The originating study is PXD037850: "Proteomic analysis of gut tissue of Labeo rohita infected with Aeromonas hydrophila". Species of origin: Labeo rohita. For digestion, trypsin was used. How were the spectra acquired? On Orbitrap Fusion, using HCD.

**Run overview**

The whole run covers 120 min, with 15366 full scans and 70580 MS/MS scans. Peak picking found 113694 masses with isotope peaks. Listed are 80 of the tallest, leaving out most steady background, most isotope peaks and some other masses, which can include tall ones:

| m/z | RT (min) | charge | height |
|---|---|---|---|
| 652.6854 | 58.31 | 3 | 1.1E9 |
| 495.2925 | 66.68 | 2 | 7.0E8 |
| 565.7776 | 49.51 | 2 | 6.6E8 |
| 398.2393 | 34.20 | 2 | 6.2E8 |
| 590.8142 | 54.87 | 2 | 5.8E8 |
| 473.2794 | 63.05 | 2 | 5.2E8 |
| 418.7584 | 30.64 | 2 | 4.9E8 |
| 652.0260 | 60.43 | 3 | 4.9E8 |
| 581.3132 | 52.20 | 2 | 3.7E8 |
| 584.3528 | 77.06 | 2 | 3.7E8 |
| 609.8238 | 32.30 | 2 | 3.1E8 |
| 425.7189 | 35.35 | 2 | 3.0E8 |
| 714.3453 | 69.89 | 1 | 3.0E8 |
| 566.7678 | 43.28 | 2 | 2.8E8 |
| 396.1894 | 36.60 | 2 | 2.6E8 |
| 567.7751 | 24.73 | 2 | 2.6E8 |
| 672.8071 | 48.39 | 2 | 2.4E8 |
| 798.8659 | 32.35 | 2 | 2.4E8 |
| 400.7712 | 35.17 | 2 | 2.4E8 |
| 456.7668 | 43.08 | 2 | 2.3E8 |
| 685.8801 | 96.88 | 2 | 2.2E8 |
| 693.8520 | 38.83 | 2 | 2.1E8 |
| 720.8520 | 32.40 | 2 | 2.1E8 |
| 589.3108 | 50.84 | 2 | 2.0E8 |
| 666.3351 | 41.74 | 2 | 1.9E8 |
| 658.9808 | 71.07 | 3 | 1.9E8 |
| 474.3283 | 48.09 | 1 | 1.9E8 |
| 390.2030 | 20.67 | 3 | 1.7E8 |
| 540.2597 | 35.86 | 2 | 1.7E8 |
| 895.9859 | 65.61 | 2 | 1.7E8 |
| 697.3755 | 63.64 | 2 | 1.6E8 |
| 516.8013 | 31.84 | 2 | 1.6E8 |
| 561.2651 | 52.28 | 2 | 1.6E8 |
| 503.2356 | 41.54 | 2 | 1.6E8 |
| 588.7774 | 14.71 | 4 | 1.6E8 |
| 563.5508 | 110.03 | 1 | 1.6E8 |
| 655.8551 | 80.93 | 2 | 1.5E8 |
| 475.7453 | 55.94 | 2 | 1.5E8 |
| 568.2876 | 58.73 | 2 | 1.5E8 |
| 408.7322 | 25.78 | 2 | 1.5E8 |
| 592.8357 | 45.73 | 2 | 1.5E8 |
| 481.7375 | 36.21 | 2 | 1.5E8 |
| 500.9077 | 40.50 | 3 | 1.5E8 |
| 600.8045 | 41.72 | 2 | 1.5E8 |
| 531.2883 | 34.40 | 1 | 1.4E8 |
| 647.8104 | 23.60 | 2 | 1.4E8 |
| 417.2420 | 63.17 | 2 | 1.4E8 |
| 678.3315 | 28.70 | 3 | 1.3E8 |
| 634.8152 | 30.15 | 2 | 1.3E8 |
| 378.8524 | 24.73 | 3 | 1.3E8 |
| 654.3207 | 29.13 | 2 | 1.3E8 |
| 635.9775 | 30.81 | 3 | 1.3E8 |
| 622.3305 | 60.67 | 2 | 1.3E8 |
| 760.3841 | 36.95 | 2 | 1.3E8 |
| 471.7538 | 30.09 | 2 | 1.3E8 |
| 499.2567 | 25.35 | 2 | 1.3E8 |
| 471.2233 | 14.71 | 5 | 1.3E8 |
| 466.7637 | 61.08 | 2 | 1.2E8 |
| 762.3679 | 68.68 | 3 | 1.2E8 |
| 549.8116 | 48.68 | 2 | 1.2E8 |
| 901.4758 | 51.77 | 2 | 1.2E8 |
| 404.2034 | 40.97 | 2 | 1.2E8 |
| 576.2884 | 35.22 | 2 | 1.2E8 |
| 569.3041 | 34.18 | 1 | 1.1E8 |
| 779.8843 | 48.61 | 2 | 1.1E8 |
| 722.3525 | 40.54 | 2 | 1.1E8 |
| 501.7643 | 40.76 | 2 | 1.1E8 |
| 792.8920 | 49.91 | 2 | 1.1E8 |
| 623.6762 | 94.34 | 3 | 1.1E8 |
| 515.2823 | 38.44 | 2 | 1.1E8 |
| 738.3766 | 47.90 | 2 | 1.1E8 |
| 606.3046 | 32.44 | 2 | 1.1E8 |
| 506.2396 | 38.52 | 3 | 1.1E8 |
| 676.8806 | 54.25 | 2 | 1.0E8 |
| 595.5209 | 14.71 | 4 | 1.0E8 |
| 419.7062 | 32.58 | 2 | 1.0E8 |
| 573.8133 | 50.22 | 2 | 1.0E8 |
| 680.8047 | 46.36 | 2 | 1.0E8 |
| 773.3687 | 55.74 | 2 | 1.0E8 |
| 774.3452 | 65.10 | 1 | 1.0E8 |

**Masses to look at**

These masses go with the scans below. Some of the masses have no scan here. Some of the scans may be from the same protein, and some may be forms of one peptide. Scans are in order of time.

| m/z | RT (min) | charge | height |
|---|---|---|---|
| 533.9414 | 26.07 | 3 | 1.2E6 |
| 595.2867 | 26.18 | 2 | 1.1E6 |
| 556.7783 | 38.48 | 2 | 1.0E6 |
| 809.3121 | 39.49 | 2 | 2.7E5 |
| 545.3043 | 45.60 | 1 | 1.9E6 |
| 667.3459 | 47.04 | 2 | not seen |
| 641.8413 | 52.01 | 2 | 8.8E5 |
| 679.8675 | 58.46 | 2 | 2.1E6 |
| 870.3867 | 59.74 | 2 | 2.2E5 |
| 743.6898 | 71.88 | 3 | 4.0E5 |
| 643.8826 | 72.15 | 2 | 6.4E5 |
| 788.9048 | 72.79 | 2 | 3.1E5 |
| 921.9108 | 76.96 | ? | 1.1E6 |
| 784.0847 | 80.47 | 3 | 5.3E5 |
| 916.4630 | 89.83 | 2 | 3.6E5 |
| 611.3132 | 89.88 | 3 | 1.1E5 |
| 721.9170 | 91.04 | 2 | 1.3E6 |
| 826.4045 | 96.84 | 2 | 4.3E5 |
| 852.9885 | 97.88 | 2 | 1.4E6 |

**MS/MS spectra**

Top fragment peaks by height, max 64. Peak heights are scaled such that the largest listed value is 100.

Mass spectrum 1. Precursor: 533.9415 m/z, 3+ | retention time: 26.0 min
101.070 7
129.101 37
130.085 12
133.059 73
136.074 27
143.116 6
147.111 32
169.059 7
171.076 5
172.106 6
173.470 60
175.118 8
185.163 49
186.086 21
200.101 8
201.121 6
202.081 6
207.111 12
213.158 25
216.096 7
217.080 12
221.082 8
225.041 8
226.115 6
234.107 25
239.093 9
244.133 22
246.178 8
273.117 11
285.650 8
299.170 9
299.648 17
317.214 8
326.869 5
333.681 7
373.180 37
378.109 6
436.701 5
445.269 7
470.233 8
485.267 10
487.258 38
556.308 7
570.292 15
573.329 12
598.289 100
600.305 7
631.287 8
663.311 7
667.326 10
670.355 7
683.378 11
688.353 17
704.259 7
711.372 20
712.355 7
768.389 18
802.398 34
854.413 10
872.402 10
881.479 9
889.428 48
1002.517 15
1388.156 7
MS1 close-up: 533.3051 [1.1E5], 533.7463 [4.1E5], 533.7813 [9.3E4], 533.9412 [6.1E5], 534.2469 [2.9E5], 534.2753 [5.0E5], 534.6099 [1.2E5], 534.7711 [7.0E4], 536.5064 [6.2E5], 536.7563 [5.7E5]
Sequence: TRDPQLSNDQQAVK - 0.99
Protein: Complement C3-like protein (ROHU_028929, A0A498M2X6)
Explained peaks: Imm-Q at 101.07, y1-H2O at 129.10, y1-NH3 at 130.09, y1 at 147.11, y2 at 246.18, int. QAV at 299.17, b5++ at 299.65, y3 at 317.21, b3 at 373.18, y8-NH3++ at 436.70, y4 at 445.27, b4 at 470.23, y5-NH3 at 556.31, a5 at 570.29, y5 at 573.33, b5 at 598.29, y12-NH3++ at 663.31, a6 at 683.38, y6 at 688.35, b6 at 711.37, y7 at 802.40, y8-NH3 at 872.40, y8 at 889.43, y9 at 1002.52

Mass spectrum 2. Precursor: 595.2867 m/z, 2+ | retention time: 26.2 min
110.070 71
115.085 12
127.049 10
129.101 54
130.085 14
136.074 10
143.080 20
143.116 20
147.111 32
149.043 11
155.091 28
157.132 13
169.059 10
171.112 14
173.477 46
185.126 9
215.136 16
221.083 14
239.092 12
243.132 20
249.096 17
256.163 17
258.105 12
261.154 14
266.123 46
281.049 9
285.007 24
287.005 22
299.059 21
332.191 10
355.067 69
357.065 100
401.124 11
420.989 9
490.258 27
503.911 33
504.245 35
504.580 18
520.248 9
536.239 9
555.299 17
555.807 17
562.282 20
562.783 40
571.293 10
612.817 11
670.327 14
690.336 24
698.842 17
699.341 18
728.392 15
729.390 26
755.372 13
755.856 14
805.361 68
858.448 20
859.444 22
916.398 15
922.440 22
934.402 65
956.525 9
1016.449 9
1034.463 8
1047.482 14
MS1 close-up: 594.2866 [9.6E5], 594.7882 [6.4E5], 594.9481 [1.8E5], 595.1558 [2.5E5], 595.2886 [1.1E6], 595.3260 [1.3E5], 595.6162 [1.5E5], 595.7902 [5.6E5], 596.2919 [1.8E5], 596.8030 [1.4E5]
Sequence: AAIEDAETQNK - 0.99
Protein: Dynactin subunit 2 (H4Q32_012589, A0ABQ8MM76)
Explained peaks: a2 at 115.09, y1-H2O at 129.10, y1-NH3 at 130.09, b2 at 143.08, y1 at 147.11, b3 at 256.16, y2 at 261.15, y4 at 490.26, y6 at 690.34, y7 at 805.36, y8-H2O at 916.40, y8 at 934.40, y9 at 1047.48

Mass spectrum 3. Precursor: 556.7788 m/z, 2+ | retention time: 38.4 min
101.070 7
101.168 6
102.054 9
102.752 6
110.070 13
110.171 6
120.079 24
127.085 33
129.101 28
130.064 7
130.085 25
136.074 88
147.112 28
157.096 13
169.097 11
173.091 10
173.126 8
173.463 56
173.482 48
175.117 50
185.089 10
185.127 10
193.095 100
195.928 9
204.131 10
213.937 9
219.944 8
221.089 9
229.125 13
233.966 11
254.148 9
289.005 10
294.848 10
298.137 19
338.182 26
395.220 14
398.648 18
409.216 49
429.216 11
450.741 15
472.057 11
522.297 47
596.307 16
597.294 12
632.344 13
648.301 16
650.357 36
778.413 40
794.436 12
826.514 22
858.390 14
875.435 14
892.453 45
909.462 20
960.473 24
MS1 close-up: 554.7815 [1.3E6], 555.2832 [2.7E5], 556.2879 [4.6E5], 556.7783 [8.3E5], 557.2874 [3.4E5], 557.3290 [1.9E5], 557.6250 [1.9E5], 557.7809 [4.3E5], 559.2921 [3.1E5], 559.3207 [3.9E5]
Sequence: GYNQQLAYR - 0.99
Protein: Complement C3-like protein (ROHU_028929, A0A498M2X6)
Explained peaks: Imm-Q at 101.07, Imm-Y at 136.07, y1 at 175.12, int. LA at 185.13, a2 at 193.10, b2 at 221.09, y2 at 338.18, y3 at 409.22, y4 at 522.30, y5 at 650.36, y6 at 778.41, y7-NH3 at 875.44, y7 at 892.45

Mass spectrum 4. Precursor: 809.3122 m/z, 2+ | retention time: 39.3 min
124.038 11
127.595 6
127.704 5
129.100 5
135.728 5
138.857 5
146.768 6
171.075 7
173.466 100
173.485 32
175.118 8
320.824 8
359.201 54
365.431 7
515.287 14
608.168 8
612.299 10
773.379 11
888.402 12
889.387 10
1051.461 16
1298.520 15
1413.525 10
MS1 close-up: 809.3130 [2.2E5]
Sequence: GM[+15.9949]DSC[+57.0215]YDEEGVPSR - 0.99
Protein: Laminin subunit gamma-3-like protein (ROHU_020961, A0A498N3T6)
Explained peaks: y1 at 175.12, y3 at 359.20, y5 at 515.29, y7 at 773.38, y8 at 888.40, y9 at 1051.46, y11 at 1298.52

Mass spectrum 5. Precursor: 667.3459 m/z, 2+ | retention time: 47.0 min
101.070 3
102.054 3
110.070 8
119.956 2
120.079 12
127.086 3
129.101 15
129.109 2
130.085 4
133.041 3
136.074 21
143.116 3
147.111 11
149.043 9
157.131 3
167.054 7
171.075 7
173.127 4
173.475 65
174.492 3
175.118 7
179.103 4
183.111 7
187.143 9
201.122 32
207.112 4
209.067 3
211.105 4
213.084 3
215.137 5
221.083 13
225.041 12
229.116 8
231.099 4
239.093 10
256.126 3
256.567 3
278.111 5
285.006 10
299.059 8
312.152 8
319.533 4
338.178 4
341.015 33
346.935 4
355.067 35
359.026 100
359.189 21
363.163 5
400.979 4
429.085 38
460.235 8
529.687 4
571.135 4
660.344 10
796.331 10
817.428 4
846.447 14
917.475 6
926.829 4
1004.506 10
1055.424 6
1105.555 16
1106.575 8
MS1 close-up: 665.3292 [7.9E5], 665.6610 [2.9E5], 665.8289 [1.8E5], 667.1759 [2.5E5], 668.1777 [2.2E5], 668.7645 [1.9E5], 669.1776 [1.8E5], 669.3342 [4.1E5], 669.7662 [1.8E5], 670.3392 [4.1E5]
Sequence: EVTSASVSLTPDK - 0.99
Protein: Complement C3-like protein (ROHU_028929, A0A498M2X6)
Explained peaks: a1 at 102.05, y1-H2O at 129.10, y1-NH3 at 130.09, y1 at 147.11, a2 at 201.12, b2-H2O at 211.11, b2 at 229.12, b3-H2O at 312.15, y3 at 359.19, y4 at 460.24, y6 at 660.34, y8 at 846.45, y9 at 917.48, y10 at 1004.51, y11 at 1105.56

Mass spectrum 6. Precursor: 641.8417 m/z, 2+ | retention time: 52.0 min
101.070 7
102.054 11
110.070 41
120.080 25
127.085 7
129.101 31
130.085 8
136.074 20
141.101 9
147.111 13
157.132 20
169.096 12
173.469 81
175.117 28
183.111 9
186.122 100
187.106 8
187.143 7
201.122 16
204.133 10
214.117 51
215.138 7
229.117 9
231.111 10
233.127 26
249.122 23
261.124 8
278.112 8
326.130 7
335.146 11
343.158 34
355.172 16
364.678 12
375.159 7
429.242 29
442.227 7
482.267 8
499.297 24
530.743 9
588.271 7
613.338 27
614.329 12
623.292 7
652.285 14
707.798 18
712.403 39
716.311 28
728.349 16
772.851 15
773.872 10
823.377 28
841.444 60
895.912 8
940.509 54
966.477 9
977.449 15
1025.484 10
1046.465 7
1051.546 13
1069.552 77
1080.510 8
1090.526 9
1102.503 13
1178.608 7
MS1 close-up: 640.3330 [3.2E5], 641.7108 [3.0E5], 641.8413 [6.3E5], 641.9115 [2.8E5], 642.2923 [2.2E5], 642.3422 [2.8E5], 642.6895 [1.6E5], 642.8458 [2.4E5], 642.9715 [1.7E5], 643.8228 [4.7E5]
Sequence: NVEVEVNPGGIR - 0.99
Protein: Complement C3-like protein (ROHU_028929, A0A498M2X6)
Explained peaks: Imm-E at 102.05, y1 at 175.12, a2 at 186.12, int. VE-CO at 201.12, b2 at 214.12, int. VE at 229.12, b3-NH3 at 326.13, b3 at 343.16, b4 at 442.23, y5-NH3 at 482.27, y5 at 499.30, y6 at 613.34, y7 at 712.40, y8 at 841.44, y9 at 940.51, y10-H2O at 1051.55, y10 at 1069.55

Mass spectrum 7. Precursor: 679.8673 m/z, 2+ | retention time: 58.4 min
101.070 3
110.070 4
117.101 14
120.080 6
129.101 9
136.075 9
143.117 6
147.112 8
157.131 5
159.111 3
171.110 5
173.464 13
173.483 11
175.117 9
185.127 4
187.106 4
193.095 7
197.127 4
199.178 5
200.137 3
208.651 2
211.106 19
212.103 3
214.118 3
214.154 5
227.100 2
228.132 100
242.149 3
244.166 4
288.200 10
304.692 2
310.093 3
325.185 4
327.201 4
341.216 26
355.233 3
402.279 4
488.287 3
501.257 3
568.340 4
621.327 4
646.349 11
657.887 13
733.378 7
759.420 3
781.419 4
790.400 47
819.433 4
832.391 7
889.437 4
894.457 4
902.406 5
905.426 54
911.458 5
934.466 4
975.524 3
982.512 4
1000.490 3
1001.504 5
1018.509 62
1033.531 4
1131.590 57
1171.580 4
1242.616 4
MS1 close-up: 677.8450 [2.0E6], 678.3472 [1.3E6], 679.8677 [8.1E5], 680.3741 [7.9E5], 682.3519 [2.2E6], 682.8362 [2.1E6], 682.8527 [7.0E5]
Sequence: VQILDGSGTAELR - 0.99
Protein: Complement C3-like protein (ROHU_028929, A0A498M2X6)
Explained peaks: Imm-Q at 101.07, y1 at 175.12, a2 at 200.14, b2-NH3 at 211.11, int. QI-CO at 214.15, b2 at 228.13, int. QI at 242.15, y2 at 288.20, b3 at 341.22, int. QIL at 355.23, y12-H2O++ at 621.33, y6 at 646.35, y7 at 733.38, y8 at 790.40, y9 at 905.43, y10-H2O at 1000.49, y10 at 1018.51, y11 at 1131.59, y12-NH3 at 1242.62

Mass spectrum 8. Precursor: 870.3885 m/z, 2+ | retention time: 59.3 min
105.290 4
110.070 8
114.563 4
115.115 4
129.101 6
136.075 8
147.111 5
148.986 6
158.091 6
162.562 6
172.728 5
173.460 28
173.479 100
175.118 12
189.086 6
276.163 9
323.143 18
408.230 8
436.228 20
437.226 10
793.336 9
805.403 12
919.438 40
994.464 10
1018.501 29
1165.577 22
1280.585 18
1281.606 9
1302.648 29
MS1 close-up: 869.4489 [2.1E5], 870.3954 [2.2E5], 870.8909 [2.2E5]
Sequence: SENEDFVNSDDIVTR - 0.90
Protein: Complement C3-like protein (ROHU_028929, A0A498M2X6)
Explained peaks: y1-NH3 at 158.09, y1 at 175.12, a2 at 189.09, y2 at 276.16, y7 at 805.40, y8 at 919.44, y9 at 1018.50, y10 at 1165.58, y11 at 1280.59

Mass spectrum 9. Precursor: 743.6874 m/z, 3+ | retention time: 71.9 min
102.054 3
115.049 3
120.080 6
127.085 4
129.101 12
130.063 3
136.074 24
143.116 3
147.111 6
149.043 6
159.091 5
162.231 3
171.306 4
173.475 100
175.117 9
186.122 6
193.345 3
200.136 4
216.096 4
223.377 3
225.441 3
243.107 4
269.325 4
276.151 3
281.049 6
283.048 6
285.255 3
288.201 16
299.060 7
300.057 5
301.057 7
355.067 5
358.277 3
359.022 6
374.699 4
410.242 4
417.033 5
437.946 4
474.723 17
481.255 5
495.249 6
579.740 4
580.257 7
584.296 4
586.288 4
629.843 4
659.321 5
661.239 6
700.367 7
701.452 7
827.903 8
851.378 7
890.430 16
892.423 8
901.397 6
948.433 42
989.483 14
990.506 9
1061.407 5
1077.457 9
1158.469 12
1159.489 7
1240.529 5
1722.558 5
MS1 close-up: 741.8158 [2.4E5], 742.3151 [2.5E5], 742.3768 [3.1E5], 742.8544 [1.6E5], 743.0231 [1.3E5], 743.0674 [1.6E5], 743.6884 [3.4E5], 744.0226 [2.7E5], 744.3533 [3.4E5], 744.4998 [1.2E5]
Sequence: VEVHDPVNVYEPGEDFDLR - 0.90
Protein: Complement C3-like protein (ROHU_028929, A0A498M2X6)
Explained peaks: Imm-E at 102.05, Imm-F at 120.08, Imm-Y at 136.07, y1 at 175.12, y2 at 288.20, y8++ at 474.72, b9++ at 495.25, b5 at 580.26, b6-H2O at 659.32, int. PGEDFD at 661.24, y7 at 851.38, b8 at 890.43, y8 at 948.43, b9 at 989.48, y9 at 1077.46, y10 at 1240.53

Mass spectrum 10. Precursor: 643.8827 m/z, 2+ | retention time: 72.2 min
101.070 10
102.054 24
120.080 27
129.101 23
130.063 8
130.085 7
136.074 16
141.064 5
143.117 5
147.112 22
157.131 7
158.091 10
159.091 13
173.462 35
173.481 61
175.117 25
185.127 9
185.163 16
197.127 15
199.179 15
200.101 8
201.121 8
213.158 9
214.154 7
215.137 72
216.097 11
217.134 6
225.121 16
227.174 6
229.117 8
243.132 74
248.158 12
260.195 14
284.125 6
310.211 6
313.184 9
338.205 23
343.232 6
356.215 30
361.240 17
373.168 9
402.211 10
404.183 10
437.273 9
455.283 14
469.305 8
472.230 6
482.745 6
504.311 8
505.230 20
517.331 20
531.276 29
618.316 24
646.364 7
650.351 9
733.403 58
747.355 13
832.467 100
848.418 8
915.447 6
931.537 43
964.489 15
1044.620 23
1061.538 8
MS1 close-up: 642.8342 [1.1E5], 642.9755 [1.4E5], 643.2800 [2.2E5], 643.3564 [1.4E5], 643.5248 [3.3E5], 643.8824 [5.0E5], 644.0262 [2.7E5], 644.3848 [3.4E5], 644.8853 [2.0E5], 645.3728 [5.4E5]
Sequence: ELLVVSEGVLTK - 0.99
Protein: Complement C3-like protein (ROHU_028929, A0A498M2X6)
Explained peaks: a1 at 102.05, y1-H2O at 129.10, y1-NH3 at 130.09, y1 at 147.11, int. LV-CO at 185.16, int. LL-CO at 199.18, int. LV at 213.16, a2 at 215.14, b2-H2O at 225.12, int. LL at 227.17, b2 at 243.13, y2 at 248.16, b3-H2O at 338.21, y3-H2O at 343.23, b3 at 356.22, y3 at 361.24, int. VSEG at 373.17, b4-H2O at 437.27, b4 at 455.28, y5 at 517.33, y7 at 733.40, y8 at 832.47, y9 at 931.54, y10 at 1044.62

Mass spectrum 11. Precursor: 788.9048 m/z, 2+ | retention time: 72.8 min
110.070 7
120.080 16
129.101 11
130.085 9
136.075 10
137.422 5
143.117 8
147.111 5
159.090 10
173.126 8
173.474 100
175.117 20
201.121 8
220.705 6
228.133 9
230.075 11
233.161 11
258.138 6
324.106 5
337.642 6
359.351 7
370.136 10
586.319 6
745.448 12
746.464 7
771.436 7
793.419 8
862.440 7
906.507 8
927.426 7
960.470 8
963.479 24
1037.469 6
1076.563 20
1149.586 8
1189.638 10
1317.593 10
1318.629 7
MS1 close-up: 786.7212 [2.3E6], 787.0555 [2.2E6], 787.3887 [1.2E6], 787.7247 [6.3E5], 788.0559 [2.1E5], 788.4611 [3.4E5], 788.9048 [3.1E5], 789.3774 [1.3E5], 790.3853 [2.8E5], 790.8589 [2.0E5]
Sequence: DNGTLLTQVQQTMK - 0.90
Protein: Dynactin subunit 2 (H4Q32_012589, A0ABQ8MM76)
Explained peaks: y1-H2O at 129.10, y1-NH3 at 130.09, y1 at 147.11, b2 at 230.08, b4-H2O at 370.14, y10-H2O++ at 586.32, y7 at 862.44, y8 at 963.48, y9 at 1076.56, y10 at 1189.64

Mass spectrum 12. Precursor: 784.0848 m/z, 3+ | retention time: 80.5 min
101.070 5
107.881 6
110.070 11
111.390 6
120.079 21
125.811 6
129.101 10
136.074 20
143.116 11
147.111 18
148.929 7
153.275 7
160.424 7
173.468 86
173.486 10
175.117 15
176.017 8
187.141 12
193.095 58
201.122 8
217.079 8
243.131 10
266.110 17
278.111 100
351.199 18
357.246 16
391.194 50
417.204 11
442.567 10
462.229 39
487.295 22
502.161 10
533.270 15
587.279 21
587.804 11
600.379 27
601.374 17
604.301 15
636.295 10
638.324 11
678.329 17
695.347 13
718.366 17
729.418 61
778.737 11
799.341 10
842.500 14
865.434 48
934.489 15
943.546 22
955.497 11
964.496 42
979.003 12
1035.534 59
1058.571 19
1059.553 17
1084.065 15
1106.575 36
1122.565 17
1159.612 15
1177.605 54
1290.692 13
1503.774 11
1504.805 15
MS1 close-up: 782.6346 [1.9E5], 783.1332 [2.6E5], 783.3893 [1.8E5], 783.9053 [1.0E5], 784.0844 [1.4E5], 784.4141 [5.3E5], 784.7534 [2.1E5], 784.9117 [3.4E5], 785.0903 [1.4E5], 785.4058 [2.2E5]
Sequence: QGPLSAGVHGSSLTDTIELLQAR - 0.90
Protein: Dynactin subunit 2 (H4Q32_012589, A0ABQ8MM76)
Explained peaks: a1 at 101.07, Imm-H at 110.07, y1 at 175.12, b3-NH3 at 266.11, y4 at 487.30, y5 at 600.38, y6 at 729.42, y7 at 842.50, y18++ at 934.49, y8 at 943.55, y9 at 1058.57, y10 at 1159.61, y14 at 1503.77

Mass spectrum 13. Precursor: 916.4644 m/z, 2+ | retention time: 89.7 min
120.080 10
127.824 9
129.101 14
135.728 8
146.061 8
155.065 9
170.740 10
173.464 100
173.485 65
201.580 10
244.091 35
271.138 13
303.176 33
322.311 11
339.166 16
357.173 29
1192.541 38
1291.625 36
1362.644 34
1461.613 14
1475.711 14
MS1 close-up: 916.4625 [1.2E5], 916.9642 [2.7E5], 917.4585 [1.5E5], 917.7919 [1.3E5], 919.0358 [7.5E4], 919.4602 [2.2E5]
Sequence: ENLLAVEENFAALDQR - 0.90
Protein: Dynactin subunit 2 (H4Q32_012589, A0ABQ8MM76)
Explained peaks: Imm-F at 120.08, b2 at 244.09, y2 at 303.18, b3-H2O at 339.17, b3 at 357.17, y10 at 1192.54, y11 at 1291.63, y12 at 1362.64, y13 at 1475.71

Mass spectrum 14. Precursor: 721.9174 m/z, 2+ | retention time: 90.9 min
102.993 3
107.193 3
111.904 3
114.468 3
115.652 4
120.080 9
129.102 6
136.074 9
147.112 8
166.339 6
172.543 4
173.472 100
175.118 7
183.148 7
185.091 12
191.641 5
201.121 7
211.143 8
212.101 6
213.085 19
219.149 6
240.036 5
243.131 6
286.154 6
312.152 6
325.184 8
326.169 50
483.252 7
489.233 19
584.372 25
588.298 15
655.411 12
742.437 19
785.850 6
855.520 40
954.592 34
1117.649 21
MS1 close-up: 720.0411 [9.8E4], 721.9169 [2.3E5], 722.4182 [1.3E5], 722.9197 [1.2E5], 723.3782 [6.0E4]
Sequence: DPLYVLSAPNILK - 0.99
Protein: Complement C3-like protein (ROHU_028929, A0A498M2X6)
Explained peaks: y1-H2O at 129.10, Imm-Y at 136.07, y1 at 147.11, int. PL-CO at 183.15, a2 at 185.09, int. LS at 201.12, int. PL at 211.14, int. PN at 212.10, b2 at 213.09, int. PNI at 325.18, b3 at 326.17, b4 at 489.23, y5 at 584.37, b5 at 588.30, y6 at 655.41, y7 at 742.44, y8 at 855.52, y9 at 954.59, y10 at 1117.65

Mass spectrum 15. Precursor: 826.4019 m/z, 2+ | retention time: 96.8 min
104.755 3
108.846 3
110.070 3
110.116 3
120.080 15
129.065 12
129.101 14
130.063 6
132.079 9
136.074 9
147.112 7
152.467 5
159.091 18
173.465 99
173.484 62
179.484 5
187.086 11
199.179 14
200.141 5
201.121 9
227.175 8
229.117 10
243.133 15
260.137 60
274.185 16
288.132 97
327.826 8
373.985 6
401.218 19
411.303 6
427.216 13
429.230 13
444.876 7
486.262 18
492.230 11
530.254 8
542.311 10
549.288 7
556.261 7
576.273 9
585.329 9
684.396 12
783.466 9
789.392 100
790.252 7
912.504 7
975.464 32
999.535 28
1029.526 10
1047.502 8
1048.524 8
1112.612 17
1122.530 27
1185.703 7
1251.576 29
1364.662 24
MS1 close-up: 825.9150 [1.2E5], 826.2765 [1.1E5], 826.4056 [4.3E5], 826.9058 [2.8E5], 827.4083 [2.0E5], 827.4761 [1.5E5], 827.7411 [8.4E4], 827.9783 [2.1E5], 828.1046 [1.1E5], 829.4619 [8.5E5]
Sequence: TWLEFWPSLEESK - 0.99
Protein: Complement C3-like protein (ROHU_028929, A0A498M2X6)
Explained peaks: Imm-F at 120.08, y1-H2O at 129.10, y1 at 147.11, Imm-W at 159.09, int. SL at 201.12, int. LE at 243.13, a2 at 260.14, b2 at 288.13, b3 at 401.22, int. PSLE at 427.22, y4 at 492.23, b4 at 530.25, int. WLEF at 576.27, y7 at 789.39, y8 at 975.46, b8 at 1047.50, y9 at 1122.53, y10 at 1251.58, y11 at 1364.66

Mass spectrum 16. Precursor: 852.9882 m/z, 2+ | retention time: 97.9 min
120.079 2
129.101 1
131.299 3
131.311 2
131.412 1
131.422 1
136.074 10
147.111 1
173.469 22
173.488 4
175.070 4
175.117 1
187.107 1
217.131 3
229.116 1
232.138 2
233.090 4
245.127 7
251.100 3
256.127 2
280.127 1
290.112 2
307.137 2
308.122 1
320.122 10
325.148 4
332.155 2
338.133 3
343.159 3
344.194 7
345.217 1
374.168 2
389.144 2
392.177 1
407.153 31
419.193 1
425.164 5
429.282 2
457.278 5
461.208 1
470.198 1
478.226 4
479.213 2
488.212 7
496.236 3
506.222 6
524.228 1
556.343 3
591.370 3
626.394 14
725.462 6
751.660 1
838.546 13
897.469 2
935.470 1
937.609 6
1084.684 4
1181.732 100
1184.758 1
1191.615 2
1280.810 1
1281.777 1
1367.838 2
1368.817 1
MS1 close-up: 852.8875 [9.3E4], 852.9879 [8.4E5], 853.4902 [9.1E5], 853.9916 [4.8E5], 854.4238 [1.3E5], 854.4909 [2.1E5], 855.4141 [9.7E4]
Sequence: SSYSVPFVIVPLALGR - 0.99
Protein: Complement C3-like protein (ROHU_028929, A0A498M2X6)
Explained peaks: Imm-F at 120.08, Imm-Y at 136.07, b2 at 175.07, y1 at 175.12, int. SV at 187.11, int. PF-CO at 217.13, y2 at 232.14, int. SY-H2O at 233.09, int. PF at 245.13, int. SY at 251.10, b3-H2O at 320.12, b3 at 338.13, int. VPF at 344.19, y3 at 345.22, b4-H2O at 407.15, b4 at 425.16, int. PFVI at 457.28, a5 at 496.24, b5-H2O at 506.22, b5 at 524.23, int. PFVIV at 556.34, y11++ at 591.37, y6 at 626.39, y7 at 725.46, y8 at 838.55, y9 at 937.61, y10 at 1084.68, y11 at 1181.73, y12 at 1280.81, y13 at 1367.84

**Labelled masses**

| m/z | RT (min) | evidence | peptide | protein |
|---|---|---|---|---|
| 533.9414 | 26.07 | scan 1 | TRDPQLSNDQQAVK | Complement C3-like protein (A0A498M2X6) |
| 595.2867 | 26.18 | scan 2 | AAIEDAETQNK | Dynactin subunit 2 (A0ABQ8MM76) |
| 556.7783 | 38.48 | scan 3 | GYNQQLAYR | Complement C3-like protein (A0A498M2X6) |
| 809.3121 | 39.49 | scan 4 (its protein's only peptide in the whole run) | GM[+15.9949]DSC[+57.0215]YDEEGVPSR | Laminin subunit gamma-3-like protein (A0A498N3T6) (rests on one peptide) |
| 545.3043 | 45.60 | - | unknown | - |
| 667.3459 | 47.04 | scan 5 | EVTSASVSLTPDK | Complement C3-like protein (A0A498M2X6) |
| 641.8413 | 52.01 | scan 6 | NVEVEVNPGGIR | Complement C3-like protein (A0A498M2X6) |
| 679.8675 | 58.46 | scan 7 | VQILDGSGTAELR | Complement C3-like protein (A0A498M2X6) |
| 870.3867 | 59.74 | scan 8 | SENEDFVNSDDIVTR | Complement C3-like protein (A0A498M2X6) |
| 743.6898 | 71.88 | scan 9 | VEVHDPVNVYEPGEDFDLR | Complement C3-like protein (A0A498M2X6) |
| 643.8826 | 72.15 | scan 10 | ELLVVSEGVLTK | Complement C3-like protein (A0A498M2X6) |
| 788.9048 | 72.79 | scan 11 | DNGTLLTQVQQTMK | Dynactin subunit 2 (A0ABQ8MM76) |
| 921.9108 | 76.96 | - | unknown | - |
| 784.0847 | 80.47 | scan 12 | QGPLSAGVHGSSLTDTIELLQAR | Dynactin subunit 2 (A0ABQ8MM76) |
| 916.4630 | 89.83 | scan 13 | ENLLAVEENFAALDQR | Dynactin subunit 2 (A0ABQ8MM76) |
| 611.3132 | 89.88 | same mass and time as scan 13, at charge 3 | ENLLAVEENFAALDQR | Dynactin subunit 2 (A0ABQ8MM76) |
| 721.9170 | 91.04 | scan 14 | DPLYVLSAPNILK | Complement C3-like protein (A0A498M2X6) |
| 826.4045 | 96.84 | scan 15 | TWLEFWPSLEESK | Complement C3-like protein (A0A498M2X6) |
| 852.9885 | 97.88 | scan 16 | SSYSVPFVIVPLALGR | Complement C3-like protein (A0A498M2X6) |

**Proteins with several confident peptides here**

- Scans 1, 3, 5, 6, 7, 8, 9, 10, 14, 15 and 16: 11 peptides of Complement C3-like protein (ROHU_028929, A0A498M2X6). These scans cover residues 22-34, 68-80, 289-301, 382-393, 421-434, 553-571, 709-723, 855-870, 890-901, 1011-1019 and 1469-1481 of its 1505 residues.
- Scans 2, 11, 12 and 13: 4 peptides of Dynactin subunit 2 (H4Q32_012589, A0ABQ8MM76). These scans cover residues 230-252, 283-293 and 381-410 of its 416 residues.